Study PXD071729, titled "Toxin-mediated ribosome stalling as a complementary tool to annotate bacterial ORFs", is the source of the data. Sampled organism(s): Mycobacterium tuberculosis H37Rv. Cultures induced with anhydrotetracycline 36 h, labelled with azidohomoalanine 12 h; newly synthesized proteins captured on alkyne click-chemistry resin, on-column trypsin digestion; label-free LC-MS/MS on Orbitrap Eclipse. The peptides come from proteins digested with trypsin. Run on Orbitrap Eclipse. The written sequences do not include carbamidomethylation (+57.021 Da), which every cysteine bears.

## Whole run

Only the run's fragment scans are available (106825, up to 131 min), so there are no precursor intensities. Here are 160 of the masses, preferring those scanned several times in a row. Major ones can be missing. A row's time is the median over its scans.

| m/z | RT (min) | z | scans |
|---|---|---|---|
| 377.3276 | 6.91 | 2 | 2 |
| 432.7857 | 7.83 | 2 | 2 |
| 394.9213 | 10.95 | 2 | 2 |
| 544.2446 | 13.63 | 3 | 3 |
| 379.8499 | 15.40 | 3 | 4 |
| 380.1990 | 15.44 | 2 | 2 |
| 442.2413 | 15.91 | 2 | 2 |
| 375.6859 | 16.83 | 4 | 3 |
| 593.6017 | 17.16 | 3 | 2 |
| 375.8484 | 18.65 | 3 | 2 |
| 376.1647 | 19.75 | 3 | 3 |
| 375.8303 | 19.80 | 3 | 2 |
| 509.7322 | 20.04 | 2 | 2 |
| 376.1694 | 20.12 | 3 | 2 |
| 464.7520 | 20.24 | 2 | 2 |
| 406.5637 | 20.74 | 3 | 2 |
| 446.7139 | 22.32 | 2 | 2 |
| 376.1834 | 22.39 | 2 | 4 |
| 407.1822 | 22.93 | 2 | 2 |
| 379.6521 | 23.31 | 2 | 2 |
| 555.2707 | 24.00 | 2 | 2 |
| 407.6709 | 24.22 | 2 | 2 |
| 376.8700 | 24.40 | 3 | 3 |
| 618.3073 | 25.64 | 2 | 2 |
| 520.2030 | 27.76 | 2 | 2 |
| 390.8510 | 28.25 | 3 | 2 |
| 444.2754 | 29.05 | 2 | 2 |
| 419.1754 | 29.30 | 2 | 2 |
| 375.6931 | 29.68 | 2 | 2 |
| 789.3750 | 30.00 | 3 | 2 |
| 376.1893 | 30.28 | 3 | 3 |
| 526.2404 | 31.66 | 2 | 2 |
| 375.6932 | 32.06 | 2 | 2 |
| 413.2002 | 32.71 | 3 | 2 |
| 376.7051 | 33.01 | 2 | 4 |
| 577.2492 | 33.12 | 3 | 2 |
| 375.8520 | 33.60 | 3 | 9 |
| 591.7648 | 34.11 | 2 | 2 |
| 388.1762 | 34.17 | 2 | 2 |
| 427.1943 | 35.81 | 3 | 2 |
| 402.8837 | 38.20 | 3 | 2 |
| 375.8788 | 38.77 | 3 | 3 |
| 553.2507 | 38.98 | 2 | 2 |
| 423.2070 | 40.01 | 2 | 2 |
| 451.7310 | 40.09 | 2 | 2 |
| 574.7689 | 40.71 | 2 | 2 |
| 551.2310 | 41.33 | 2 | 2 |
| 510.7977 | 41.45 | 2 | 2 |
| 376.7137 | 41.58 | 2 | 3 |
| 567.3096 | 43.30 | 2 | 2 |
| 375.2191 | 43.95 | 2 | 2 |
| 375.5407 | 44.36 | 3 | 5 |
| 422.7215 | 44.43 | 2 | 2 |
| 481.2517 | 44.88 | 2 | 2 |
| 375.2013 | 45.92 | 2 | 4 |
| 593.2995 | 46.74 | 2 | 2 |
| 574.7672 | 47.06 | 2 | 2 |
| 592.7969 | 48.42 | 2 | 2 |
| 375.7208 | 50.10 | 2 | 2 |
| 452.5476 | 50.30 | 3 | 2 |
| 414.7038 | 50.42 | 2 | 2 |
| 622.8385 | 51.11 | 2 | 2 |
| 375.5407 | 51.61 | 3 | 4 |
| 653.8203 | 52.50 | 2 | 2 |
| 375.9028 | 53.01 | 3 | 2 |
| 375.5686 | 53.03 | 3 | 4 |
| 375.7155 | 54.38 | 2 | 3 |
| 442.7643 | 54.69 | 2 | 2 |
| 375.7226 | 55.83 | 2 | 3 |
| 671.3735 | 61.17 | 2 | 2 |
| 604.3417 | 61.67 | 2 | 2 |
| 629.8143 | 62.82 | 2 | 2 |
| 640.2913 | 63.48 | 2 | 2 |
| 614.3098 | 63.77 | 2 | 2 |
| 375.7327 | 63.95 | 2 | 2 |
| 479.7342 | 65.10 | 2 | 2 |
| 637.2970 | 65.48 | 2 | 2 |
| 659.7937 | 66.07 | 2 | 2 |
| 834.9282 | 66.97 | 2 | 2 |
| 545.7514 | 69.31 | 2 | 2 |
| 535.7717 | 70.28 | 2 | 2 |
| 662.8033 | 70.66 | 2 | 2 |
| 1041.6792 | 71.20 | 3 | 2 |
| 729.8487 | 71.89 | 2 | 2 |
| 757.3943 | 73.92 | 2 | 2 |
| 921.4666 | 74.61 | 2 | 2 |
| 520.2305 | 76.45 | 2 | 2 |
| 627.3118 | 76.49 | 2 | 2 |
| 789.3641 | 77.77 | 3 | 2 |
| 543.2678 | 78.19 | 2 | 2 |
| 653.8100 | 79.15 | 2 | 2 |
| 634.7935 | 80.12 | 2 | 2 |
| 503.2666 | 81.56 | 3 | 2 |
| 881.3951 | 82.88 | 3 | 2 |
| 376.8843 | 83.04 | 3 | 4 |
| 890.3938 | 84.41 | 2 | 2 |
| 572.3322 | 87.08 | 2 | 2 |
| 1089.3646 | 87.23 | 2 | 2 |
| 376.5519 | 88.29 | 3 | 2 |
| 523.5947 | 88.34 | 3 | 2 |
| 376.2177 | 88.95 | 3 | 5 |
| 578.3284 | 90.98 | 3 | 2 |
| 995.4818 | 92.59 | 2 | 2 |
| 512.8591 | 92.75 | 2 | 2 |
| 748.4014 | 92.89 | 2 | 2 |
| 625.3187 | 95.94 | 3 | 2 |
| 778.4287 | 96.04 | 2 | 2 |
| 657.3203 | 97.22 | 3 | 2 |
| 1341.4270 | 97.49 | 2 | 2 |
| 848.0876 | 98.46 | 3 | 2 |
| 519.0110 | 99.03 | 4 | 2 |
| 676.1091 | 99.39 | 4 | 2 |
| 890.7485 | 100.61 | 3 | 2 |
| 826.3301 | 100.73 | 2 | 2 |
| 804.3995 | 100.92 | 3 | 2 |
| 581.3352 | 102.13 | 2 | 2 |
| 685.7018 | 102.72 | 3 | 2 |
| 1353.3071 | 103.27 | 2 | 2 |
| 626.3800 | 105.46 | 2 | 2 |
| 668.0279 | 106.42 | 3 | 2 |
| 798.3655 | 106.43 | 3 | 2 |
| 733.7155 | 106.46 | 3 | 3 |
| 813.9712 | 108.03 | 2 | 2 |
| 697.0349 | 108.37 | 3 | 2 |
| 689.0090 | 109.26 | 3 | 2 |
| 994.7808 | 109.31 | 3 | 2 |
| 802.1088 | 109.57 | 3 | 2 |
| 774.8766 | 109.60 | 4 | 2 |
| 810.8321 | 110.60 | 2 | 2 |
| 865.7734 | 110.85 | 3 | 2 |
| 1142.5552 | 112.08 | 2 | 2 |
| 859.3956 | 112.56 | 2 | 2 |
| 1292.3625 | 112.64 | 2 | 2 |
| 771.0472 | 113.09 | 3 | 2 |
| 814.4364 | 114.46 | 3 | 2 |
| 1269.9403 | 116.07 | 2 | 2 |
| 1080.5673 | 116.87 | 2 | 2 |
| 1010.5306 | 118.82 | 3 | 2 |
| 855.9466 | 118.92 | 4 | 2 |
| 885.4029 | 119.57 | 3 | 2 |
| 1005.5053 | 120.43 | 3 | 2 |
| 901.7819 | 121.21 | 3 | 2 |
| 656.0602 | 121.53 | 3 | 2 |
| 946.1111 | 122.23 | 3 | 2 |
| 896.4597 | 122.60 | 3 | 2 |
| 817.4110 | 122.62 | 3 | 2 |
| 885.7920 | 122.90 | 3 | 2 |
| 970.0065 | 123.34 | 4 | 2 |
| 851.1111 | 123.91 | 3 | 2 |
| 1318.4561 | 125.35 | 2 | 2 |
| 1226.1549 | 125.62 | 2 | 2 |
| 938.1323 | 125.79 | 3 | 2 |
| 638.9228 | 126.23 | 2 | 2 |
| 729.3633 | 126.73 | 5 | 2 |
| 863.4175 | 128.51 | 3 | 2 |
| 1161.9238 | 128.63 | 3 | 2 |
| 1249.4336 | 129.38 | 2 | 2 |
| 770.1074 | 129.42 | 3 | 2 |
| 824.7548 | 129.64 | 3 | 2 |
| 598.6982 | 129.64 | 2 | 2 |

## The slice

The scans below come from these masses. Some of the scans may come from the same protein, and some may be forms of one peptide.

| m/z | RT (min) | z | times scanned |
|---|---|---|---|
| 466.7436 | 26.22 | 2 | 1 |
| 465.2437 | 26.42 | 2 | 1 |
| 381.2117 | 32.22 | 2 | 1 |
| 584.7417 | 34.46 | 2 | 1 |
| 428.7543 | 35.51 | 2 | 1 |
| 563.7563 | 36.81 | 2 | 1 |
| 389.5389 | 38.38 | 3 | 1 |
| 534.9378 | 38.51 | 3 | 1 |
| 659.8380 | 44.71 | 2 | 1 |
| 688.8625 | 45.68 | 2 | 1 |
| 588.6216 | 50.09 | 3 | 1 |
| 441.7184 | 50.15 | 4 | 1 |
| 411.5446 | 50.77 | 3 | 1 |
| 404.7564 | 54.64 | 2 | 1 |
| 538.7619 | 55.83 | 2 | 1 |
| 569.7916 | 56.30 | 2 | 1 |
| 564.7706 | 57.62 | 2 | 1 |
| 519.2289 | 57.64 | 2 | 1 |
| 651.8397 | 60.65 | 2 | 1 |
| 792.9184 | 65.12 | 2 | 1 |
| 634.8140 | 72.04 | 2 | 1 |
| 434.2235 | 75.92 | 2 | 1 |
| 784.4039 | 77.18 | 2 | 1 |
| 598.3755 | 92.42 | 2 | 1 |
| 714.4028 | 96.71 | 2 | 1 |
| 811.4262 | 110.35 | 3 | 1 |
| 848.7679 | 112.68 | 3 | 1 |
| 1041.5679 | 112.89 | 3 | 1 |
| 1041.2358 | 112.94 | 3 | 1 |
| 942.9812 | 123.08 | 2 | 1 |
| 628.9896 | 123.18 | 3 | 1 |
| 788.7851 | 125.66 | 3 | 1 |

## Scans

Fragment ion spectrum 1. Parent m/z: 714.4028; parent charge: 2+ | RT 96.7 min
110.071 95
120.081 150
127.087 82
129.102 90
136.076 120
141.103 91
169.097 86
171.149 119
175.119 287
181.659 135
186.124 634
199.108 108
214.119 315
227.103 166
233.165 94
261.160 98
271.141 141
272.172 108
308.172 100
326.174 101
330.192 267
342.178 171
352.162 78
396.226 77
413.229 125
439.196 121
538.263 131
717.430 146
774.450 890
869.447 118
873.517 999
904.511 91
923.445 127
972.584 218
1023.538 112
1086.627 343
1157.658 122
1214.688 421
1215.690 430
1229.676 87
Top candidate: NVGANVVGSLLQTR - confident
Annotated peaks:
110.071 95 ?
120.081 150 ?
127.087 82 ?
129.102 90 ?
136.076 120 ?
141.103 91 ?
169.097 86 ?
171.149 119 ?
175.119 287 y1
181.659 135 ?
186.124 634 a2
199.108 108 ?
214.119 315 b2
227.103 166 ?
233.165 94 ?
261.160 98 ?
271.141 141 b3
272.172 108 ?
308.172 100 ?
326.174 101 ?
330.192 267 ?
342.178 171 b4
352.162 78 ?
396.226 77 ?
413.229 125 ?
439.196 121 b5-NH3
538.263 131 b6-NH3
717.430 146 y6
774.450 890 y7
869.447 118 ?
873.517 999 y8
904.511 91 ?
923.445 127 ?
972.584 218 y9
1023.538 112 ?
1086.627 343 y10
1157.658 122 y11
1214.688 421 y12
1215.690 430 y12 isotope
1229.676 87 ?

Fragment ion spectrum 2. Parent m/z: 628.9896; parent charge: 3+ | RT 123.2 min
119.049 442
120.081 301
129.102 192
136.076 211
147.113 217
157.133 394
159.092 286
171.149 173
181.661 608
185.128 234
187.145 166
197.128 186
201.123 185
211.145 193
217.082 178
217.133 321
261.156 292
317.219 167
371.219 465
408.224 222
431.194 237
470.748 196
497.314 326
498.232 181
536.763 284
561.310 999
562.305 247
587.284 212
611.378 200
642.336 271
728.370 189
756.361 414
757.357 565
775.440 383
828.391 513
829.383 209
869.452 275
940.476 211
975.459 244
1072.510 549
Top candidate: ALWDTILPFADYAFNK - confident
Annotated peaks:
119.049 442 ?
120.081 301 imm. F
129.102 192 y1-H2O
136.076 211 imm. Y
147.113 217 y1
157.133 394 a2
159.092 286 imm. W
171.149 173 ?
181.661 608 ?
185.128 234 b2
187.145 166 ?
197.128 186 ?
201.123 185 ?
211.145 193 ?
217.082 178 ?
217.133 321 ?
261.156 292 y2
317.219 167 ?
371.219 465 ?
408.224 222 y3
431.194 237 int(PFAD)
470.748 196 ?
497.314 326 ?
498.232 181 ?
536.763 284 y9^2
561.310 999 ?
562.305 247 ?
587.284 212 b5
611.378 200 ?
642.336 271 y5
728.370 189 ?
756.361 414 ?
757.357 565 y6
775.440 383 ?
828.391 513 y7
829.383 209 ?
869.452 275 ?
940.476 211 ?
975.459 244 y8
1072.510 549 y9

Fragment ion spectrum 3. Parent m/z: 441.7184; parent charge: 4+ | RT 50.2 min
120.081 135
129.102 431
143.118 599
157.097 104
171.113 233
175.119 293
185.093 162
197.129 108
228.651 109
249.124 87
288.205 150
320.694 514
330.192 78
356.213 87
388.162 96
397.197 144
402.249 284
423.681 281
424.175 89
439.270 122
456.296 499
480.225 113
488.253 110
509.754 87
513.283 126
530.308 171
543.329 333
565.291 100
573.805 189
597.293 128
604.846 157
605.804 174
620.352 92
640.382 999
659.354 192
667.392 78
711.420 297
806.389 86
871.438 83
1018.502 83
Top candidate: DAAHNHEALLCVQTGK - possible
Annotated peaks:
120.081 135 ?
129.102 431 y1-H2O
143.118 599 ?
157.097 104 ?
171.113 233 ?
175.119 293 ?
185.093 162 ?
197.129 108 ?
228.651 109 ?
249.124 87 ?
288.205 150 ?
320.694 514 ?
330.192 78 ?
356.213 87 ?
388.162 96 b7^2
397.197 144 ?
402.249 284 ?
423.681 281 b8^2
424.175 89 ?
439.270 122 ?
456.296 499 ?
480.225 113 b9^2
488.253 110 ?
509.754 87 ?
513.283 126 ?
530.308 171 ?
543.329 333 ?
565.291 100 ?
573.805 189 ?
597.293 128 ?
604.846 157 ?
605.804 174 ?
620.352 92 ?
640.382 999 ?
659.354 192 ?
667.392 78 ?
711.420 297 ?
806.389 86 ?
871.438 83 ?
1018.502 83 ?

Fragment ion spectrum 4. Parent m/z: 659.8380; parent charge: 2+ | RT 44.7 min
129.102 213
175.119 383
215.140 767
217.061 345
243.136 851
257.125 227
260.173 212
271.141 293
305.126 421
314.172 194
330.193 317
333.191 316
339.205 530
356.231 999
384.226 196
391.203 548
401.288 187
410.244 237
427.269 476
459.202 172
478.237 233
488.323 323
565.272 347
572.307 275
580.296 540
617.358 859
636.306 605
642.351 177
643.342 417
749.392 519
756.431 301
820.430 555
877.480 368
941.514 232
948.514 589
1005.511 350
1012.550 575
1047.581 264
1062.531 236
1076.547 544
Top candidate: LEAGQALASSPM[Oxidation]K - confident
Annotated peaks:
129.102 213 y1-H2O
175.119 383 ?
215.140 767 a2
217.061 345 ?
243.136 851 b2
257.125 227 int(AGQ)
260.173 212 ?
271.141 293 ?
305.126 421 ?
314.172 194 b3
330.193 317 ?
333.191 316 ?
339.205 530 ?
356.231 999 ?
384.226 196 int(QALA)
391.203 548 y3
401.288 187 ?
410.244 237 ?
427.269 476 ?
459.202 172 ?
478.237 233 y4
488.323 323 ?
565.272 347 y5
572.307 275 y6-CH4SO
580.296 540 ?
617.358 859 ?
636.306 605 y6
642.351 177 ?
643.342 417 ?
749.392 519 y7
756.431 301 ?
820.430 555 y8
877.480 368 ?
941.514 232 y10-CH4SO
948.514 589 ?
1005.511 350 y10
1012.550 575 y11-CH4SO
1047.581 264 ?
1062.531 236 ?
1076.547 544 y11
Probably co-isolated: AAQVATTLTGTQR/2 at m/z 659.36, with y1 175.119, b3 271.141, b7 643.342, b8 756.431, y8 877.480, y9 948.514, y10 1047.581

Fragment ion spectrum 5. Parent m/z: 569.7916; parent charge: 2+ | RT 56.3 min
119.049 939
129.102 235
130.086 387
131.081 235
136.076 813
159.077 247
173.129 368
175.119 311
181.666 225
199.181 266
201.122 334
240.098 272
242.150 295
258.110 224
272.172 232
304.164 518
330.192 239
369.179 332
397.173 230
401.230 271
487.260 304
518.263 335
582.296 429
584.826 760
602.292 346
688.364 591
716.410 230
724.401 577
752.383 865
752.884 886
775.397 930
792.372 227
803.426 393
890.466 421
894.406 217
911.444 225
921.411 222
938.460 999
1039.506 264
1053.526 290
Top candidate: VTYSGIVDER - confident
Annotated peaks:
119.049 939 ?
129.102 235 ?
130.086 387 ?
131.081 235 ?
136.076 813 imm. Y
159.077 247 ?
173.129 368 a2
175.119 311 y1
181.666 225 ?
199.181 266 ?
201.122 334 b2
240.098 272 ?
242.150 295 ?
258.110 224 ?
272.172 232 ?
304.164 518 y2
330.192 239 ?
369.179 332 ?
397.173 230 ?
401.230 271 ?
487.260 304 ?
518.263 335 y4
582.296 429 ?
584.826 760 ?
602.292 346 ?
688.364 591 y6
716.410 230 ?
724.401 577 ?
752.383 865 ?
752.884 886 ?
775.397 930 y7
792.372 227 ?
803.426 393 ?
890.466 421 ?
894.406 217 ?
911.444 225 ?
921.411 222 ?
938.460 999 y8
1039.506 264 y9
1053.526 290 ?

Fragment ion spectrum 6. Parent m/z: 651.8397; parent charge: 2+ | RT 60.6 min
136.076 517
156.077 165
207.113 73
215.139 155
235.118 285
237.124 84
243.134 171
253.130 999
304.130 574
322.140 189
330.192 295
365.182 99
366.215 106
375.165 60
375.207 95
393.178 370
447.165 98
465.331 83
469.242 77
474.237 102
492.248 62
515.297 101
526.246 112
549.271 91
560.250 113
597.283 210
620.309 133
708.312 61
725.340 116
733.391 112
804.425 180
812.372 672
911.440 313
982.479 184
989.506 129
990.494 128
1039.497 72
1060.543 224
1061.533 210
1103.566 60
Compared with scan 4, the neutral mass is about 16.00 Da lighter. The peaks in common include that scan's b2. Shifted by that mass: that scan's y3 to 375.207, y5 to 549.271, y6 to 620.309, y7 to 733.391, y8 to 804.425.
Top candidate: LEAGQALASSPMK - confident
Annotated peaks:
136.076 517 ?
156.077 165 ?
207.113 73 ?
215.139 155 a2
235.118 285 ?
237.124 84 ?
243.134 171 b2
253.130 999 ?
304.130 574 ?
322.140 189 ?
330.192 295 ?
365.182 99 ?
366.215 106 ?
375.165 60 ?
375.207 95 y3
393.178 370 ?
447.165 98 ?
465.331 83 ?
469.242 77 ?
474.237 102 ?
492.248 62 ?
515.297 101 ?
526.246 112 ?
549.271 91 y5
560.250 113 ?
597.283 210 ?
620.309 133 y6
708.312 61 ?
725.340 116 ?
733.391 112 y7
804.425 180 y8
812.372 672 ?
911.440 313 b10-NH3
982.479 184 ?
989.506 129 y10
990.494 128 ?
1039.497 72 ?
1060.543 224 y11
1061.533 210 ?
1103.566 60 ?

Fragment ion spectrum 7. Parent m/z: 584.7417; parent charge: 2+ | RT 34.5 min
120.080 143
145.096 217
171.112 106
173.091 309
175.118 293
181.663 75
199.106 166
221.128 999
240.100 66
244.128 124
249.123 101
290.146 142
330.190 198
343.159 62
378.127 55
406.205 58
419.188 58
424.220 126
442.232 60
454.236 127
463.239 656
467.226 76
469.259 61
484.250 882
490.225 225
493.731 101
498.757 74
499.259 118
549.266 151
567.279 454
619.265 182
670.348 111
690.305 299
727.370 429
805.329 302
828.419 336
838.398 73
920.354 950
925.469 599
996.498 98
Top candidate: TFDDAEAEDR - confident
Annotated peaks:
120.080 143 imm. F
145.096 217 ?
171.112 106 ?
173.091 309 ?
175.118 293 y1
181.663 75 ?
199.106 166 ?
221.128 999 a2
240.100 66 ?
244.128 124 ?
249.123 101 b2
290.146 142 y2
330.190 198 ?
343.159 62 ?
378.127 55 int(FDD)
406.205 58 ?
419.188 58 y3
424.220 126 ?
442.232 60 ?
454.236 127 ?
463.239 656 ?
467.226 76 ?
469.259 61 ?
484.250 882 ?
490.225 225 y4
493.731 101 ?
498.757 74 ?
499.259 118 ?
549.266 151 ?
567.279 454 ?
619.265 182 y5
670.348 111 ?
690.305 299 y6
727.370 429 ?
805.329 302 y7
828.419 336 ?
838.398 73 ?
920.354 950 y8
925.469 599 ?
996.498 98 ?
Probably co-isolated: TAAPTGSVPPDR/2 at m/z 584.80, with b2 173.091, b3 244.128, b5 442.232, y4 484.250, y6 670.348, y7 727.370, y8 828.419, y9 925.469

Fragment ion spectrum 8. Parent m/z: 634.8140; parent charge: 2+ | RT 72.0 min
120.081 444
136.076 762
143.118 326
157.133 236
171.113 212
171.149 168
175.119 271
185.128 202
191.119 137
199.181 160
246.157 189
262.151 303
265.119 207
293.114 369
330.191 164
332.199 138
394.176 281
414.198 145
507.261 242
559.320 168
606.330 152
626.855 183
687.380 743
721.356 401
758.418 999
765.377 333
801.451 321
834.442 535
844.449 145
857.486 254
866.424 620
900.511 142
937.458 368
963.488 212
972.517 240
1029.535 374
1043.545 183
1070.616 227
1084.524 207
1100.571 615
Top candidate: AAYEIDVICSK - confident
Annotated peaks:
120.081 444 ?
136.076 762 imm. Y
143.118 326 ?
157.133 236 ?
171.113 212 ?
171.149 168 ?
175.119 271 ?
185.128 202 ?
191.119 137 ?
199.181 160 ?
246.157 189 ?
262.151 303 ?
265.119 207 ?
293.114 369 ?
330.191 164 ?
332.199 138 ?
394.176 281 y3
414.198 145 ?
507.261 242 y4
559.320 168 ?
606.330 152 y5
626.855 183 ?
687.380 743 ?
721.356 401 y6
758.418 999 ?
765.377 333 ?
801.451 321 ?
834.442 535 y7
844.449 145 ?
857.486 254 ?
866.424 620 ?
900.511 142 ?
937.458 368 ?
963.488 212 y8
972.517 240 ?
1029.535 374 ?
1043.545 183 ?
1070.616 227 ?
1084.524 207 ?
1100.571 615 ?
Probably co-isolated: LAFATSSLTDSR/2 at m/z 634.83, with y1 175.119, b2 185.128, y2 262.151, b3 332.199, y7 765.377, y8 866.424, y9 937.458, y10 1084.524

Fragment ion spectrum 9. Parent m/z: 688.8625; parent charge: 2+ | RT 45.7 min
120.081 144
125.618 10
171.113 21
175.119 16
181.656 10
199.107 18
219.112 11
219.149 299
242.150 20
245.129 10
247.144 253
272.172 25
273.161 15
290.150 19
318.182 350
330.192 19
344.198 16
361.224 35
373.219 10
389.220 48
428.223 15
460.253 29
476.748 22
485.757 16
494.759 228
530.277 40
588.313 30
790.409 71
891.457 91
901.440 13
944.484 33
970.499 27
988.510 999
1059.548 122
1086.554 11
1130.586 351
Top candidate: FVAAPTTTQSTPR - confident
Annotated peaks:
120.081 144 imm. F
125.618 10 ?
171.113 21 int(VA)
175.119 16 y1
181.656 10 ?
199.107 18 int(PT)
219.112 11 ?
219.149 299 a2
242.150 20 int(VAA)
245.129 10 ?
247.144 253 b2
272.172 25 y2
273.161 15 ?
290.150 19 ?
318.182 350 b3
330.192 19 ?
344.198 16 ?
361.224 35 a4
373.219 10 y3
389.220 48 b4
428.223 15 ?
460.253 29 y4
476.748 22 ?
485.757 16 y9-H2O^2
494.759 228 y9^2
530.277 40 y10^2
588.313 30 y5
790.409 71 y7
891.457 91 y8
901.440 13 ?
944.484 33 ?
970.499 27 y9-H2O
988.510 999 y9
1059.548 122 y10
1086.554 11 ?
1130.586 351 y11

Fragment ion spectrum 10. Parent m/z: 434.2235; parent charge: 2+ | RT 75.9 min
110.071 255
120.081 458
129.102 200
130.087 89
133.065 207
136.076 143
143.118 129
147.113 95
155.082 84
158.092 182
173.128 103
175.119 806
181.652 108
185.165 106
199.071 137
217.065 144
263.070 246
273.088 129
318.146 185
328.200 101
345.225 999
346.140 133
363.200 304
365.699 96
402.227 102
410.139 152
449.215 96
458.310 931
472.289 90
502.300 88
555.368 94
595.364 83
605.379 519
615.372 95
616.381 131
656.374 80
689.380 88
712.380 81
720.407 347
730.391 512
Top candidate: M[Oxidation]DFLGLR - confident
Annotated peaks:
110.071 255 ?
120.081 458 imm. F
129.102 200 ?
130.087 89 ?
133.065 207 ?
136.076 143 ?
143.118 129 ?
147.113 95 ?
155.082 84 ?
158.092 182 y1-NH3
173.128 103 ?
175.119 806 y1
181.652 108 ?
185.165 106 ?
199.071 137 b2-CH4SO
217.065 144 ?
263.070 246 b2
273.088 129 ?
318.146 185 ?
328.200 101 y3-NH3
345.225 999 y3
346.140 133 b3-CH4SO
363.200 304 ?
365.699 96 ?
402.227 102 prec-CH4SO^2
410.139 152 b3
449.215 96 ?
458.310 931 y4
472.289 90 ?
502.300 88 ?
555.368 94 ?
595.364 83 ?
605.379 519 y5
615.372 95 ?
616.381 131 ?
656.374 80 ?
689.380 88 ?
712.380 81 ?
720.407 347 y6
730.391 512 ?

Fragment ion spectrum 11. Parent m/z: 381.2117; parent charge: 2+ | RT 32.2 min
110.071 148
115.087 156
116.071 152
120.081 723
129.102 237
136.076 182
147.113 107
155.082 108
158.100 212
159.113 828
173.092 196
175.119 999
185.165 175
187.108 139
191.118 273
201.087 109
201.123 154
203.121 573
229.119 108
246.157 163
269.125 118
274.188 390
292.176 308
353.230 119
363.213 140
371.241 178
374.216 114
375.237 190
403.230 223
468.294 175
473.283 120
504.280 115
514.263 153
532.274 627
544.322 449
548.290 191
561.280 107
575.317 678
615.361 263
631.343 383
Top candidate: SVAELSR - probable
Annotated peaks:
110.071 148 ?
115.087 156 ?
116.071 152 ?
120.081 723 ?
129.102 237 ?
136.076 182 ?
147.113 107 ?
155.082 108 ?
158.100 212 ?
159.113 828 a2
173.092 196 ?
175.119 999 y1
185.165 175 ?
187.108 139 b2
191.118 273 ?
201.087 109 ?
201.123 154 ?
203.121 573 ?
229.119 108 ?
246.157 163 ?
269.125 118 ?
274.188 390 ?
292.176 308 ?
353.230 119 ?
363.213 140 ?
371.241 178 ?
374.216 114 ?
375.237 190 y3
403.230 223 ?
468.294 175 ?
473.283 120 ?
504.280 115 y4
514.263 153 ?
532.274 627 ?
544.322 449 ?
548.290 191 ?
561.280 107 ?
575.317 678 y5
615.361 263 ?
631.343 383 ?

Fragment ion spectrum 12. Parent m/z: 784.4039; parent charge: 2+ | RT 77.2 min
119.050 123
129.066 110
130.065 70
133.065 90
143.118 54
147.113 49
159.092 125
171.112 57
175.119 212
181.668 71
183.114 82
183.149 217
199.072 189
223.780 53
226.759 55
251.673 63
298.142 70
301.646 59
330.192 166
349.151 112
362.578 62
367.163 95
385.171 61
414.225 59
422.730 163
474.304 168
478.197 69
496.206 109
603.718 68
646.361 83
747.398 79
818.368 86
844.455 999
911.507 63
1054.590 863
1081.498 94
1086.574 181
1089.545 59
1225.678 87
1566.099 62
Top candidate: [Gln->pyro-Glu]-QVSSEPLPTGDVTVR - confident
Annotated peaks:
119.050 123 ?
129.066 110 ?
130.065 70 ?
133.065 90 ?
143.118 54 ?
147.113 49 ?
159.092 125 ?
171.112 57 ?
175.119 212 y1
181.668 71 ?
183.114 82 a2
183.149 217 ?
199.072 189 ?
223.780 53 ?
226.759 55 ?
251.673 63 ?
298.142 70 b3
301.646 59 ?
330.192 166 ?
349.151 112 ?
362.578 62 ?
367.163 95 b4-H2O
385.171 61 b4
414.225 59 ?
422.730 163 y8^2
474.304 168 y4
478.197 69 ?
496.206 109 b5-H2O
603.718 68 ?
646.361 83 y6
747.398 79 y7
818.368 86 ?
844.455 999 y8
911.507 63 ?
1054.590 863 y10
1081.498 94 ?
1086.574 181 ?
1089.545 59 ?
1225.678 87 ?
1566.099 62 ?

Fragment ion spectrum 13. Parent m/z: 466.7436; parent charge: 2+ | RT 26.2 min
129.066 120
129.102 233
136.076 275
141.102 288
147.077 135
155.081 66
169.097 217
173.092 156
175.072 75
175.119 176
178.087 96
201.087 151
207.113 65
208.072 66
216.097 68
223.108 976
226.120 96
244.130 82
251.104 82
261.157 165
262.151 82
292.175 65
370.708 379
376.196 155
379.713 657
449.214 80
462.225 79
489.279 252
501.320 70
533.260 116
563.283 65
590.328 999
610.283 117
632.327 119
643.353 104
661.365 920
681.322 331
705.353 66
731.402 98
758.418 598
Top candidate: unknown

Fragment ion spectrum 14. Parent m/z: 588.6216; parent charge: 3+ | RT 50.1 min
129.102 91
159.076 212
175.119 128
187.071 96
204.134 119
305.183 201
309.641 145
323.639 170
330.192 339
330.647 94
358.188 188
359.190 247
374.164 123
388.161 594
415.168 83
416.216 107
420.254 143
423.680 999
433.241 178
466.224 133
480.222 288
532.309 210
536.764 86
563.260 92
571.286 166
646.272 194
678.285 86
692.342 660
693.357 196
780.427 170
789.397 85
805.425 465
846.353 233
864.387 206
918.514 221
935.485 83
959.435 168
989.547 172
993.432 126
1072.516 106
Top candidate: DAAHNHEALLCVQTGK - confident
Annotated peaks:
129.102 91 y1-H2O
159.076 212 a2
175.119 128 ?
187.071 96 b2
204.134 119 y2
305.183 201 y3
309.641 145 ?
323.639 170 b6^2
330.192 339 ?
330.647 94 ?
358.188 188 ?
359.190 247 ?
374.164 123 ?
388.161 594 b7^2
415.168 83 b8-NH3^2
416.216 107 y4-NH3
420.254 143 ?
423.680 999 b8^2
433.241 178 y4
466.224 133 ?
480.222 288 b9^2
532.309 210 y5
536.764 86 b10^2
563.260 92 ?
571.286 166 ?
646.272 194 b6
678.285 86 ?
692.342 660 y6
693.357 196 ?
780.427 170 ?
789.397 85 y14^2
805.425 465 y7
846.353 233 b8
864.387 206 ?
918.514 221 y8
935.485 83 ?
959.435 168 b9
989.547 172 y9
993.432 126 ?
1072.516 106 b10

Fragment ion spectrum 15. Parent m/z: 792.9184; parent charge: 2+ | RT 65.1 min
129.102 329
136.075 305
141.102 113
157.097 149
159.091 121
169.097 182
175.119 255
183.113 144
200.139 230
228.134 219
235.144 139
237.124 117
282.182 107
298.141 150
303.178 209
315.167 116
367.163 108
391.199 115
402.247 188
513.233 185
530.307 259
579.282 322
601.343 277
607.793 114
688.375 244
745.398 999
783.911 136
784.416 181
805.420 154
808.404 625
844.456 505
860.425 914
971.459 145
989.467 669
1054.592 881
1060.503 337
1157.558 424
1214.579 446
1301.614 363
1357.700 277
Compared with scan 12, the neutral mass is about 17.03 Da heavier. Recurring here: scan 12's y1, y8 and y10. Shifted by that mass: scan 12's b3 to 315.167.
Top candidate: QVSSEPLPTGDVTVR - probable
Annotated peaks:
129.102 329 ?
136.075 305 ?
141.102 113 ?
157.097 149 ?
159.091 121 ?
169.097 182 ?
175.119 255 y1
183.113 144 ?
200.139 230 a2
228.134 219 b2
235.144 139 ?
237.124 117 ?
282.182 107 ?
298.141 150 b3-NH3
303.178 209 ?
315.167 116 b3
367.163 108 ?
391.199 115 ?
402.247 188 ?
513.233 185 b5-H2O
530.307 259 ?
579.282 322 ?
601.343 277 ?
607.793 114 ?
688.375 244 ?
745.398 999 ?
783.911 136 prec-H2O^2
784.416 181 prec-H2O^2 isotope
805.420 154 ?
808.404 625 ?
844.456 505 y8
860.425 914 ?
971.459 145 ?
989.467 669 ?
1054.592 881 y10
1060.503 337 ?
1157.558 424 ?
1214.579 446 ?
1301.614 363 ?
1357.700 277 y13
Probably co-isolated: GVASESPALTYSGPAEDGSAQVQR/3 at m/z 793.05, with b2 157.097, y2 303.178, y3 402.247, y4 530.307, y5 601.343, y6 688.375, y7 745.398, y8 860.425, y9 989.467, y10 1060.503, y11 1157.558, y12 1214.579, y13 1301.614

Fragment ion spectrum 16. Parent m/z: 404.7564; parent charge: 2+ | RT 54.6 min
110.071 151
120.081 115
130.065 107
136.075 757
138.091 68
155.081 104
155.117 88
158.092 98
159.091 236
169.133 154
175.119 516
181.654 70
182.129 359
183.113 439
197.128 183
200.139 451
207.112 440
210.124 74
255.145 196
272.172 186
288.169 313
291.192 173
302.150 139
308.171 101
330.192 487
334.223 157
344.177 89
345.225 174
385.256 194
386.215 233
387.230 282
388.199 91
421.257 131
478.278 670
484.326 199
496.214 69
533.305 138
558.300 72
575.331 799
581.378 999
Top candidate: QVPVLPR - confident
Annotated peaks:
110.071 151 ?
120.081 115 ?
130.065 107 ?
136.075 757 ?
138.091 68 ?
155.081 104 ?
155.117 88 ?
158.092 98 y1-NH3
159.091 236 ?
169.133 154 ?
175.119 516 y1
181.654 70 ?
182.129 359 ?
183.113 439 ?
197.128 183 ?
200.139 451 a2
207.112 440 ?
210.124 74 b2-H2O
255.145 196 y2-NH3
272.172 186 y2
288.169 313 ?
291.192 173 y5^2
302.150 139 ?
308.171 101 ?
330.192 487 ?
334.223 157 ?
344.177 89 ?
345.225 174 ?
385.256 194 y3
386.215 233 ?
387.230 282 ?
388.199 91 ?
421.257 131 ?
478.278 670 ?
484.326 199 y4
496.214 69 ?
533.305 138 ?
558.300 72 ?
575.331 799 ?
581.378 999 y5

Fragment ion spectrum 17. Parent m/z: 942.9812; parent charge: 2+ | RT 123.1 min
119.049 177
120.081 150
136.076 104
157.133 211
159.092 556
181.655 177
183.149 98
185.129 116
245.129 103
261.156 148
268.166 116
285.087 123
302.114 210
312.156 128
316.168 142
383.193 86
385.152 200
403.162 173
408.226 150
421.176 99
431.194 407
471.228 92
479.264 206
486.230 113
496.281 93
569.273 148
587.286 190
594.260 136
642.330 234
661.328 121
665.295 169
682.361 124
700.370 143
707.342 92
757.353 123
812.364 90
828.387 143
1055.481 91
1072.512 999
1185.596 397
The same neutral mass as scan 2, in a different charge state and at about the same time. Recurring here: that scan's b2, b5, y2, y3, y5, y6, y7 and y9.
Top candidate: ALWDTILPFADYAFNK - confident
Annotated peaks:
119.049 177 ?
120.081 150 imm. F
136.076 104 imm. Y
157.133 211 a2
159.092 556 imm. W
181.655 177 ?
183.149 98 ?
185.129 116 b2
245.129 103 int(PF)
261.156 148 y2
268.166 116 ?
285.087 123 ?
302.114 210 int(WD)
312.156 128 ?
316.168 142 int(PFA)
383.193 86 ?
385.152 200 int(WDT-H2O)
403.162 173 int(WDT)
408.226 150 y3
421.176 99 int(ADYA)
431.194 407 int(PFAD)
471.228 92 ?
479.264 206 y4
486.230 113 b4
496.281 93 ?
569.273 148 b5-H2O
587.286 190 b5
594.260 136 int(PFADY)
642.330 234 y5
661.328 121 ?
665.295 169 int(PFADYA)
682.361 124 b6-H2O
700.370 143 b6
707.342 92 ?
757.353 123 y6
812.364 90 ?
828.387 143 y7
1055.481 91 y9-NH3
1072.512 999 y9
1185.596 397 y10

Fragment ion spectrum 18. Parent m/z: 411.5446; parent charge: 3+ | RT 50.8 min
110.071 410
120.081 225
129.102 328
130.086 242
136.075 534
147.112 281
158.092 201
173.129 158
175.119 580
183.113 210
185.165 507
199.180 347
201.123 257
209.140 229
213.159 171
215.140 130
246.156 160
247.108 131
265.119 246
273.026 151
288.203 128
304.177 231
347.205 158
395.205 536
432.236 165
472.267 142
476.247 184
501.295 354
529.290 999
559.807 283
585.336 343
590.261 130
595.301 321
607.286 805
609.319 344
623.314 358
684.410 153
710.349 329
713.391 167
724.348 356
Top candidate: RFPAGPPDGYR - confident
Annotated peaks:
110.071 410 ?
120.081 225 imm. F
129.102 328 ?
130.086 242 ?
136.075 534 imm. Y
147.112 281 ?
158.092 201 y1-NH3
173.129 158 ?
175.119 580 y1
183.113 210 ?
185.165 507 ?
199.180 347 ?
201.123 257 ?
209.140 229 ?
213.159 171 ?
215.140 130 ?
246.156 160 ?
247.108 131 y4-NH3^2
265.119 246 ?
273.026 151 ?
288.203 128 ?
304.177 231 b2
347.205 158 ?
395.205 536 y3
432.236 165 ?
472.267 142 b4
476.247 184 ?
501.295 354 a5
529.290 999 b5
559.807 283 ?
585.336 343 ?
590.261 130 y5-NH3
595.301 321 ?
607.286 805 y5
609.319 344 b6-NH3
623.314 358 ?
684.410 153 ?
710.349 329 ?
713.391 167 ?
724.348 356 ?

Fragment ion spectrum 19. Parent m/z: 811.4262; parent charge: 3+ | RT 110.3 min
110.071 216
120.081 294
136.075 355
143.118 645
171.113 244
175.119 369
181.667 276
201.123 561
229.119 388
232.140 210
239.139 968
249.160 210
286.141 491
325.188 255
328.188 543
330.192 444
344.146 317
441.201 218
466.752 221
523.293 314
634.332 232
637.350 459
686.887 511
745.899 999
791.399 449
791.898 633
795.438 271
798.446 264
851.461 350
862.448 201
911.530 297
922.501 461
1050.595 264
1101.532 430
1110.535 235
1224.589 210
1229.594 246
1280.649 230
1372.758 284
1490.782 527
Top candidate: GIDLDLESVPLDDKATYELLGR - probable
Annotated peaks:
110.071 216 ?
120.081 294 ?
136.075 355 imm. Y
143.118 645 a2
171.113 244 b2
175.119 369 y1
181.667 276 ?
201.123 561 ?
229.119 388 ?
232.140 210 y2
239.139 968 ?
249.160 210 ?
286.141 491 b3
325.188 255 ?
328.188 543 ?
330.192 444 ?
344.146 317 int(DLD)
441.201 218 int(PLDD)
466.752 221 ?
523.293 314 ?
634.332 232 ?
637.350 459 ?
686.887 511 ?
745.899 999 y13^2
791.399 449 b15^2
791.898 633 b15^2 isotope
795.438 271 y14^2
798.446 264 ?
851.461 350 y7
862.448 201 ?
911.530 297 ?
922.501 461 y8
1050.595 264 y9
1101.532 430 ?
1110.535 235 ?
1224.589 210 ?
1229.594 246 ?
1280.649 230 y11
1372.758 284 ?
1490.782 527 y13

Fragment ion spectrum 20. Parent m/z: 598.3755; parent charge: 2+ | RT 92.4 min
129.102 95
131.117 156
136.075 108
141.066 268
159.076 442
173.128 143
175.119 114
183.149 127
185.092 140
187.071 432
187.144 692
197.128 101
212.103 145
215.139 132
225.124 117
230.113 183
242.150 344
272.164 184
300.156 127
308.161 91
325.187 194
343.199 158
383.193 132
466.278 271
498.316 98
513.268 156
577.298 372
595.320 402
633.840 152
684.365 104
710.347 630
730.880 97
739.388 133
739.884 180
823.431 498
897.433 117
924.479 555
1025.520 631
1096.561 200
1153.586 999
Top candidate: SIPLQGAVLIGK - possible
Annotated peaks:
129.102 95 y1-H2O
131.117 156 ?
136.075 108 ?
141.066 268 ?
159.076 442 ?
173.128 143 a2
175.119 114 ?
183.149 127 ?
185.092 140 ?
187.071 432 ?
187.144 692 ?
197.128 101 ?
212.103 145 ?
215.139 132 ?
225.124 117 ?
230.113 183 ?
242.150 344 ?
272.164 184 ?
300.156 127 ?
308.161 91 ?
325.187 194 ?
343.199 158 ?
383.193 132 ?
466.278 271 ?
498.316 98 y10^2
513.268 156 ?
577.298 372 ?
595.320 402 ?
633.840 152 ?
684.365 104 ?
710.347 630 ?
730.880 97 ?
739.388 133 ?
739.884 180 ?
823.431 498 ?
897.433 117 ?
924.479 555 ?
1025.520 631 ?
1096.561 200 ?
1153.586 999 ?
Probably co-isolated: GELQTIGATTLDEYRK/3 at m/z 598.98, with b2 187.071, b3 300.156, y3 466.278, y4 595.320, y5 710.347, y6 823.431, y7 924.479, y8 1025.520, y9 1096.561, y10 1153.586

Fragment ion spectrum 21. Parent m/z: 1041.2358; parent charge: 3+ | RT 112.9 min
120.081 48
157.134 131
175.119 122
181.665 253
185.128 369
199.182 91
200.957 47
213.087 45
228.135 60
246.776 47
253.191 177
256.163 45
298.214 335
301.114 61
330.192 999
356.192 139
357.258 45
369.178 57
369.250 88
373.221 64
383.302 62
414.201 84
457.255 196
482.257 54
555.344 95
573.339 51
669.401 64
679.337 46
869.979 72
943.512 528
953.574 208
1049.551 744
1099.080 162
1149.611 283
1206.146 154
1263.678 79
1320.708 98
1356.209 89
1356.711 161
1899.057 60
Top candidate: IALIANDLTVPDFSNAEVERPLAVSLPTR - confident
Annotated peaks:
120.081 48 imm. F
157.134 131 a2
175.119 122 y1
181.665 253 ?
185.128 369 b2
199.182 91 ?
200.957 47 ?
213.087 45 int(PD)
228.135 60 ?
246.776 47 ?
253.191 177 ?
256.163 45 ?
298.214 335 b3
301.114 61 int(AND)
330.192 999 ?
356.192 139 y3-NH3
357.258 45 ?
369.178 57 ?
369.250 88 int(ALIA)
373.221 64 y3
383.302 62 ?
414.201 84 int(IAND)
457.255 196 ?
482.257 54 ?
555.344 95 y10^2
573.339 51 y5
669.401 64 y12^2
679.337 46 ?
869.979 72 y16^2
943.512 528 y17^2
953.574 208 y9
1049.551 744 y19^2
1099.080 162 y20^2
1149.611 283 y21^2
1206.146 154 y22^2
1263.678 79 y23^2
1320.708 98 ?
1356.209 89 y25^2
1356.711 161 y25^2 isotope
1899.057 60 ?

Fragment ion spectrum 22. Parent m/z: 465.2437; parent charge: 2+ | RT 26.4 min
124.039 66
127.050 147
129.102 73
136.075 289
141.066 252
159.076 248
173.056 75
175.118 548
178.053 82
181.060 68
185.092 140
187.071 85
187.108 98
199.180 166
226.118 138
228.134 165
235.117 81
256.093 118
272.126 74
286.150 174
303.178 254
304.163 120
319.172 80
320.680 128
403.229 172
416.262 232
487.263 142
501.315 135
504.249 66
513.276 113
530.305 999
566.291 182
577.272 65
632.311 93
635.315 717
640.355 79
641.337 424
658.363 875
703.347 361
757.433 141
Top candidate: GDVQNIQR - confident
Annotated peaks:
124.039 66 ?
127.050 147 ?
129.102 73 ?
136.075 289 ?
141.066 252 ?
159.076 248 ?
173.056 75 b2
175.118 548 y1
178.053 82 ?
181.060 68 ?
185.092 140 ?
187.071 85 ?
187.108 98 ?
199.180 166 ?
226.118 138 ?
228.134 165 int(VQ)
235.117 81 ?
256.093 118 ?
272.126 74 b3
286.150 174 y2-NH3
303.178 254 y2
304.163 120 ?
319.172 80 ?
320.680 128 ?
403.229 172 ?
416.262 232 y3
487.263 142 ?
501.315 135 ?
504.249 66 ?
513.276 113 y4-NH3
530.305 999 y4
566.291 182 ?
577.272 65 ?
632.311 93 ?
635.315 717 ?
640.355 79 ?
641.337 424 y5-NH3
658.363 875 y5
703.347 361 ?
757.433 141 y6

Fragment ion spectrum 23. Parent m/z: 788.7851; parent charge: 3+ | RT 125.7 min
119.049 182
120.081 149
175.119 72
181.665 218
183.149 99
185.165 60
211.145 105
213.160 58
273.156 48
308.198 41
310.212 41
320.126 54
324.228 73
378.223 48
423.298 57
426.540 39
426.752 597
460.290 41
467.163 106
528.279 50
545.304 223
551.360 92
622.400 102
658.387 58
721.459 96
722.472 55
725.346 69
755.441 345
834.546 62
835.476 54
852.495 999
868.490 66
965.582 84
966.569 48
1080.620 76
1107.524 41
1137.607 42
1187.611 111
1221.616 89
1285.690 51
Top candidate: VLPLLGGLAVM[Oxidation]FGDLPPLPTTAR - confident
Annotated peaks:
119.049 182 ?
120.081 149 imm. F
175.119 72 y1
181.665 218 ?
183.149 99 int(LP-CO)
185.165 60 a2
211.145 105 int(LP)
213.160 58 b2
273.156 48 y5^2
308.198 41 int(LPP)
310.212 41 b3
320.126 54 int(FGD)
324.228 73 int(LPL)
378.223 48 y7^2
423.298 57 b4
426.540 39 ?
426.752 597 y8^2
460.290 41 ?
467.163 106 int(M[Oxidation]FGD)
528.279 50 y5-NH3
545.304 223 y5
551.360 92 ?
622.400 102 ?
658.387 58 y6
721.459 96 ?
722.472 55 ?
725.346 69 ?
755.441 345 y7
834.546 62 b9
835.476 54 y8-NH3
852.495 999 y8
868.490 66 ?
965.582 84 y9
966.569 48 ?
1080.620 76 y10
1107.524 41 ?
1137.607 42 ?
1187.611 111 ?
1221.616 89 ?
1285.690 51 ?

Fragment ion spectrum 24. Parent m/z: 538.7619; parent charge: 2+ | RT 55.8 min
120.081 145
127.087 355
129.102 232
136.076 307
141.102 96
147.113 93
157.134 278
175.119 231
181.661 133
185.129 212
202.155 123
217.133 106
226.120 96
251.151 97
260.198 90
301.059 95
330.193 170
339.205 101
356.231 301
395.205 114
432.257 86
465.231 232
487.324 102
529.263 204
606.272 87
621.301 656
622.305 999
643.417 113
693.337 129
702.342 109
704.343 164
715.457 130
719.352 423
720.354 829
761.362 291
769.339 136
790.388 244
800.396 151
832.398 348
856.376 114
Top candidate: FPAGPPDGYR - confident
Annotated peaks:
120.081 145 imm. F
127.087 355 ?
129.102 232 ?
136.076 307 imm. Y
141.102 96 ?
147.113 93 ?
157.134 278 ?
175.119 231 y1
181.661 133 ?
185.129 212 ?
202.155 123 ?
217.133 106 a2
226.120 96 int(PAG)
251.151 97 ?
260.198 90 ?
301.059 95 ?
330.193 170 ?
339.205 101 ?
356.231 301 ?
395.205 114 y3
432.257 86 ?
465.231 232 y9^2
487.324 102 ?
529.263 204 ?
606.272 87 ?
621.301 656 ?
622.305 999 ?
643.417 113 ?
693.337 129 ?
702.342 109 ?
704.343 164 y6
715.457 130 ?
719.352 423 ?
720.354 829 ?
761.362 291 y7
769.339 136 ?
790.388 244 ?
800.396 151 ?
832.398 348 y8
856.376 114 ?

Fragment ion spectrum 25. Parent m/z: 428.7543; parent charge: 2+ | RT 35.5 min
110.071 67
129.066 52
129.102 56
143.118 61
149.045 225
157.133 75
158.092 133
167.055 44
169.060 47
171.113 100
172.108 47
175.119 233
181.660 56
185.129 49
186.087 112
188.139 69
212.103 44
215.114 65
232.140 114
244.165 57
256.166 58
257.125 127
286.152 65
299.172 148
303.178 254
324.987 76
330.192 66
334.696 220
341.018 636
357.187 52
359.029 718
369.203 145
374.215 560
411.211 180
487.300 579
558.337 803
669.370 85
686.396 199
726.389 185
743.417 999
Top candidate: IGQALAAGR - confident
Annotated peaks:
110.071 67 ?
129.066 52 int(AG)
129.102 56 ?
143.118 61 a2
149.045 225 ?
157.133 75 int(AL-CO)
158.092 133 y1-NH3
167.055 44 ?
169.060 47 ?
171.113 100 b2
172.108 47 ?
175.119 233 y1
181.660 56 ?
185.129 49 int(AL)
186.087 112 int(GQ)
188.139 69 ?
212.103 44 ?
215.114 65 y2-NH3
232.140 114 y2
244.165 57 ?
256.166 58 int(ALA)
257.125 127 int(GQA)
286.152 65 y3-NH3
299.172 148 b3
303.178 254 y3
324.987 76 ?
330.192 66 ?
334.696 220 ?
341.018 636 ?
357.187 52 y4-NH3
359.029 718 ?
369.203 145 ?
374.215 560 y4
411.211 180 ?
487.300 579 y5
558.337 803 y6
669.370 85 y7-NH3
686.396 199 y7
726.389 185 y8-NH3
743.417 999 y8

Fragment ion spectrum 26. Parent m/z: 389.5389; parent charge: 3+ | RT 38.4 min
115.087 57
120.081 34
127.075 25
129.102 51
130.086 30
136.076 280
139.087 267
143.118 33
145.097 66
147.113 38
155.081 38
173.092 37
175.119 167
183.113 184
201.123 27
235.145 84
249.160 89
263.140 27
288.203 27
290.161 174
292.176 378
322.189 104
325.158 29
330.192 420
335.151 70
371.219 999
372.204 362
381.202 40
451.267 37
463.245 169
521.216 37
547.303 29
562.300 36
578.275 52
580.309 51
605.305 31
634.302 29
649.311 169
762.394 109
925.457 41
Top candidate: AAVYLADCRK - confident
Annotated peaks:
115.087 57 a2
120.081 34 ?
127.075 25 ?
129.102 51 y1-H2O
130.086 30 y1-NH3
136.076 280 imm. Y
139.087 267 ?
143.118 33 ?
145.097 66 ?
147.113 38 y1
155.081 38 ?
173.092 37 ?
175.119 167 ?
183.113 184 ?
201.123 27 ?
235.145 84 ?
249.160 89 ?
263.140 27 ?
288.203 27 ?
290.161 174 ?
292.176 378 ?
322.189 104 ?
325.158 29 y5^2
330.192 420 ?
335.151 70 ?
371.219 999 ?
372.204 362 ?
381.202 40 ?
451.267 37 ?
463.245 169 y3
521.216 37 ?
547.303 29 ?
562.300 36 ?
578.275 52 y4
580.309 51 ?
605.305 31 ?
634.302 29 ?
649.311 169 y5
762.394 109 y6
925.457 41 y7

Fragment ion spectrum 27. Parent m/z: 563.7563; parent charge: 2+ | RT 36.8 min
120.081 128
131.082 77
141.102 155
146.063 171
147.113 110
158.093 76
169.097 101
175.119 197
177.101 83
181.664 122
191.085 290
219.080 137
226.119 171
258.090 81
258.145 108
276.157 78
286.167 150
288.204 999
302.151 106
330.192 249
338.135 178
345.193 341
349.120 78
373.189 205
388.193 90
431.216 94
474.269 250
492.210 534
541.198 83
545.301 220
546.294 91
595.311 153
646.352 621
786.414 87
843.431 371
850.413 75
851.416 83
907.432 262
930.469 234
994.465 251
Top candidate: not identified
Some peaks fit a peptide that may have been co-isolated: MSGGM[Oxidation]TAADLR/2 at m/z 563.26, with y1 175.119, b2 219.080, y2 288.204, y4 474.269, y5 545.301, y6 646.352, y8 850.413, y9 907.432, y10 994.465

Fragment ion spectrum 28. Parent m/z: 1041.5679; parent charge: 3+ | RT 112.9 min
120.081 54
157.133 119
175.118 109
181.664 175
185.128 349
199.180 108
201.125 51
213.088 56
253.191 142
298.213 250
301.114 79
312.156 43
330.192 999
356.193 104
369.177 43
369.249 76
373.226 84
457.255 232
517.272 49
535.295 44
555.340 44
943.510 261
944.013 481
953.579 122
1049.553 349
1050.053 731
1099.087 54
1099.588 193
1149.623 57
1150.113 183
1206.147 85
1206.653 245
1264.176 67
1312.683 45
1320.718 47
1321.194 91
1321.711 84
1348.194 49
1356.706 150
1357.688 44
Relative to scan 21, this peptide measures about 1.00 Da heavier. Recurring here: that scan's b2, b3, y1, y3, y9 and y10^2. Shifted by that mass, divided by the ion's charge: that scan's y17^2 to 944.013, y19^2 to 1050.053, y20^2 to 1099.588, y21^2 to 1150.113, y22^2 to 1206.653.
Top candidate: IALIANDLTVPDFSN[Deamidated]AEVERPLAVSLPTR - likely
Annotated peaks:
120.081 54 imm. F
157.133 119 a2
175.118 109 y1
181.664 175 ?
185.128 349 b2
199.180 108 ?
201.125 51 int(TV)
213.088 56 int(PD)
253.191 142 ?
298.213 250 b3
301.114 79 ?
312.156 43 int(VPD)
330.192 999 ?
356.193 104 y3-NH3
369.177 43 ?
369.249 76 ?
373.226 84 y3
457.255 232 ?
517.272 49 ?
535.295 44 ?
555.340 44 y10^2
943.510 261 ?
944.013 481 y17^2
953.579 122 y9
1049.553 349 ?
1050.053 731 y19^2
1099.087 54 ?
1099.588 193 y20^2
1149.623 57 ?
1150.113 183 y21^2
1206.147 85 ?
1206.653 245 y22^2
1264.176 67 y23^2
1312.683 45 y24-NH3^2
1320.718 47 ?
1321.194 91 y24^2
1321.711 84 ?
1348.194 49 y25-NH3^2
1356.706 150 y25^2
1357.688 44 ?

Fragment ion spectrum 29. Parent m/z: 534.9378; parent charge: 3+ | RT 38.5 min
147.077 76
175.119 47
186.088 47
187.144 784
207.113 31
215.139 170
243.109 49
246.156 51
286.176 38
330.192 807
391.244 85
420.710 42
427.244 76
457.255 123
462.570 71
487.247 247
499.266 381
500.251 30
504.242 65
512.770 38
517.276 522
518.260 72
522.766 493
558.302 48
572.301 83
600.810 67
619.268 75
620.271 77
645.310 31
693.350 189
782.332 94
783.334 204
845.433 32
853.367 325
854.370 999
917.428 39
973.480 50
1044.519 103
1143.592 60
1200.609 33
Top candidate: ALHEHASVQAVGQGAAG - probable
Annotated peaks:
147.077 76 y2
175.119 47 ?
186.088 47 ?
187.144 784 ?
207.113 31 ?
215.139 170 ?
243.109 49 int(GQG)
246.156 51 ?
286.176 38 ?
330.192 807 ?
391.244 85 ?
420.710 42 ?
427.244 76 ?
457.255 123 ?
462.570 71 ?
487.247 247 b9^2
499.266 381 ?
500.251 30 ?
504.242 65 ?
512.770 38 ?
517.276 522 ?
518.260 72 ?
522.766 493 b10^2
558.302 48 ?
572.301 83 b11^2
600.810 67 b12^2
619.268 75 ?
620.271 77 ?
645.310 31 ?
693.350 189 b14^2
782.332 94 ?
783.334 204 ?
845.433 32 b8
853.367 325 ?
854.370 999 ?
917.428 39 ?
973.480 50 b9
1044.519 103 b10
1143.592 60 b11
1200.609 33 b12
Probably co-isolated: TIAYDEEAR/2 at m/z 534.25, with y1 175.119, b2 215.139, y2 246.156, b3 286.176, y4 504.242, y5 619.268, y6 782.332, y7 853.367

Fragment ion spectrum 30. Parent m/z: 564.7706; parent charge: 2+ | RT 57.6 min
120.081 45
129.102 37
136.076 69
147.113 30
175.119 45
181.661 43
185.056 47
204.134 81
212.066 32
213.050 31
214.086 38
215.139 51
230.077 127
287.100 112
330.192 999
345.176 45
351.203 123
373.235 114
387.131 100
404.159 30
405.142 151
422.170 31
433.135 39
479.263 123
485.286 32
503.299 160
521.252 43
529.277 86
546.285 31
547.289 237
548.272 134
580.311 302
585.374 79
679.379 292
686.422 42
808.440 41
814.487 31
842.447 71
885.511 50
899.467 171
Top candidate: DNGYVTGAFGK - confident
Annotated peaks:
120.081 45 imm. F
129.102 37 y1-H2O
136.076 69 imm. Y
147.113 30 y1
175.119 45 ?
181.661 43 ?
185.056 47 ?
204.134 81 y2
212.066 32 b2-H2O
213.050 31 b2-NH3
214.086 38 ?
215.139 51 ?
230.077 127 b2
287.100 112 b3
330.192 999 ?
345.176 45 ?
351.203 123 y3
373.235 114 ?
387.131 100 ?
404.159 30 ?
405.142 151 ?
422.170 31 ?
433.135 39 b4-NH3
479.263 123 y5
485.286 32 ?
503.299 160 ?
521.252 43 ?
529.277 86 ?
546.285 31 ?
547.289 237 ?
548.272 134 ?
580.311 302 y6
585.374 79 ?
679.379 292 y7
686.422 42 ?
808.440 41 ?
814.487 31 ?
842.447 71 y8
885.511 50 ?
899.467 171 y9

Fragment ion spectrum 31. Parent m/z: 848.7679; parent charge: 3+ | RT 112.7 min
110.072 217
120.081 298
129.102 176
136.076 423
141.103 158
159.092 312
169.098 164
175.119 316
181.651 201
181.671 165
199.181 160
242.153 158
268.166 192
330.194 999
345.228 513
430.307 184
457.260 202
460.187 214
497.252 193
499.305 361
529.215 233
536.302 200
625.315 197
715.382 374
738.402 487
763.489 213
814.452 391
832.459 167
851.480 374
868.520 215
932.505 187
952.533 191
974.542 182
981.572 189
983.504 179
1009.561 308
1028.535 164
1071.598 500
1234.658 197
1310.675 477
Top candidate: RPQDGAIITGWDYPACEAIGLLK - probable
Annotated peaks:
110.072 217 ?
120.081 298 ?
129.102 176 y1-H2O
136.076 423 imm. Y
141.103 158 ?
159.092 312 imm. W
169.098 164 ?
175.119 316 ?
181.651 201 ?
181.671 165 ?
199.181 160 ?
242.153 158 int(GAI)
268.166 192 ?
330.194 999 ?
345.228 513 ?
430.307 184 y4
457.260 202 ?
460.187 214 int(TGWD)
497.252 193 b4
499.305 361 ?
529.215 233 int(PACEA)
536.302 200 y10^2
625.315 197 b6
715.382 374 ?
738.402 487 b7
763.489 213 ?
814.452 391 ?
832.459 167 ?
851.480 374 b8
868.520 215 ?
932.505 187 ?
952.533 191 b9
974.542 182 y9
981.572 189 ?
983.504 179 ?
1009.561 308 b10
1028.535 164 ?
1071.598 500 y10
1234.658 197 y11
1310.675 477 b12

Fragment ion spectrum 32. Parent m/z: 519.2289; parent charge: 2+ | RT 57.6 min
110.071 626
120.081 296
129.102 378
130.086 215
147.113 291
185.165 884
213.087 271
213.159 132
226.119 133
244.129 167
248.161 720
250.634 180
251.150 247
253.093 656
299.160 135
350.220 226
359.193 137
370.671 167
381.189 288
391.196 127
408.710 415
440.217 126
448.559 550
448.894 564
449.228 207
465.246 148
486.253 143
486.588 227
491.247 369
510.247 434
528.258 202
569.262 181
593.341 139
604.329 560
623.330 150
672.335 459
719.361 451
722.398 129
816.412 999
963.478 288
Top candidate: no peptide assigned
Some peaks fit a peptide that may have been co-isolated: VLHDKFPDLNETK/3 at m/z 519.28, with y1 147.113, b2 213.159, y2 248.161, b3 350.220, b4 465.246, y4 491.247, b5 593.341, y5 604.329, y6 719.361, y7 816.412, y8 963.478

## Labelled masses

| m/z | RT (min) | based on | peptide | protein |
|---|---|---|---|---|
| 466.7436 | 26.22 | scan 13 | unknown | - |
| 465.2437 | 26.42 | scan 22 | GDVQNIQR | atsB |
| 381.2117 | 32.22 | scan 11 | SVAELSR | atsB |
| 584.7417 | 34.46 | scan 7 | TFDDAEAEDR | atsB |
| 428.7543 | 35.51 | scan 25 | IGQALAAGR | atsB |
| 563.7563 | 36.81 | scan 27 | unknown | - |
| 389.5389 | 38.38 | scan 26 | AAVYLADCRK | dnaE1 |
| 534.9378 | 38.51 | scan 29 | ALHEHASVQAVGQGAAG | atsB |
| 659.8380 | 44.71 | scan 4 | LEAGQALASSPM[Oxidation]K | atsB |
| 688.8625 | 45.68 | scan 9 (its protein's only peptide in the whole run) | FVAAPTTTQSTPR | fadD16 (rests on one peptide) |
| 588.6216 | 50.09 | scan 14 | DAAHNHEALLCVQTGK | dnaE1 |
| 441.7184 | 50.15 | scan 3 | DAAHNHEALLCVQTGK (uncertain) | dnaE1, if the peptide is right |
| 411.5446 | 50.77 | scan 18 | RFPAGPPDGYR | dnaE1 |
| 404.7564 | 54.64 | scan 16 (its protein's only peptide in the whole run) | QVPVLPR | pstC1 (rests on one peptide) |
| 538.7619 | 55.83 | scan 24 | FPAGPPDGYR | dnaE1 |
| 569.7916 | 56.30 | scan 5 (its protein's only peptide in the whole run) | VTYSGIVDER | aftB (rests on one peptide) |
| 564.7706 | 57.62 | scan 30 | DNGYVTGAFGK | atsB |
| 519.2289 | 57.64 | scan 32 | unknown | - |
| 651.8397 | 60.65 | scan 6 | LEAGQALASSPMK | atsB |
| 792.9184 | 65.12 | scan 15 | QVSSEPLPTGDVTVR | atsB |
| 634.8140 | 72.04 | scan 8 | AAYEIDVICSK | dnaE1 |
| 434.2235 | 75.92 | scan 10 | M[Oxidation]DFLGLR | dnaE1 |
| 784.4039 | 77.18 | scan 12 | [Gln->pyro-Glu]-QVSSEPLPTGDVTVR | atsB |
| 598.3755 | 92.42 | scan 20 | SIPLQGAVLIGK (uncertain) | atsB, if the peptide is right |
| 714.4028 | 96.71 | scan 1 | NVGANVVGSLLQTR | dnaE1 |
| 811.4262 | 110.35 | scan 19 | GIDLDLESVPLDDKATYELLGR | dnaE1 |
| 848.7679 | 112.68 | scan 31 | RPQDGAIITGWDYPACEAIGLLK | dnaE1 |
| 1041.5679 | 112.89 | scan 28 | IALIANDLTVPDFSN[Deamidated]AEVERPLAVSLPTR (uncertain) | dnaE1, if the peptide is right |
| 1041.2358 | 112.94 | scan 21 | IALIANDLTVPDFSNAEVERPLAVSLPTR | dnaE1 |
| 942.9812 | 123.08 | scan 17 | ALWDTILPFADYAFNK | dnaE1 |
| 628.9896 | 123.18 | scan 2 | ALWDTILPFADYAFNK | dnaE1 |
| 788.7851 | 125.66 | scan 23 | VLPLLGGLAVM[Oxidation]FGDLPPLPTTAR | atsB |

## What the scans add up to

- Scans 1, 2, 8, 10, 14, 17, 18, 19, 21, 24, 26 and 31: 11 peptides of DNA polymerase III subunit alpha (dnaE1, P9WNT7). These scans cover residues 233-248, 332-342, 345-355, 563-592, 609-630, 770-785, 824-833, 866-879 and 1091-1119 of its 1184 residues. Scans 3 and 28 may belong here too.
- Scans 4, 6, 7, 11, 12, 15, 22, 23, 25, 29 and 30: 9 peptides of Probable arylsulfatase AtsB (Aryl-sulfate sulphohydrolase) (Sulfatase) (atsB, O65931). These scans cover residues 113-121, 134-153, 306-316, 657-666, 757-779, 784-791, 853-867 and 954-970 of its 970 residues. Scan 20 may belong here too.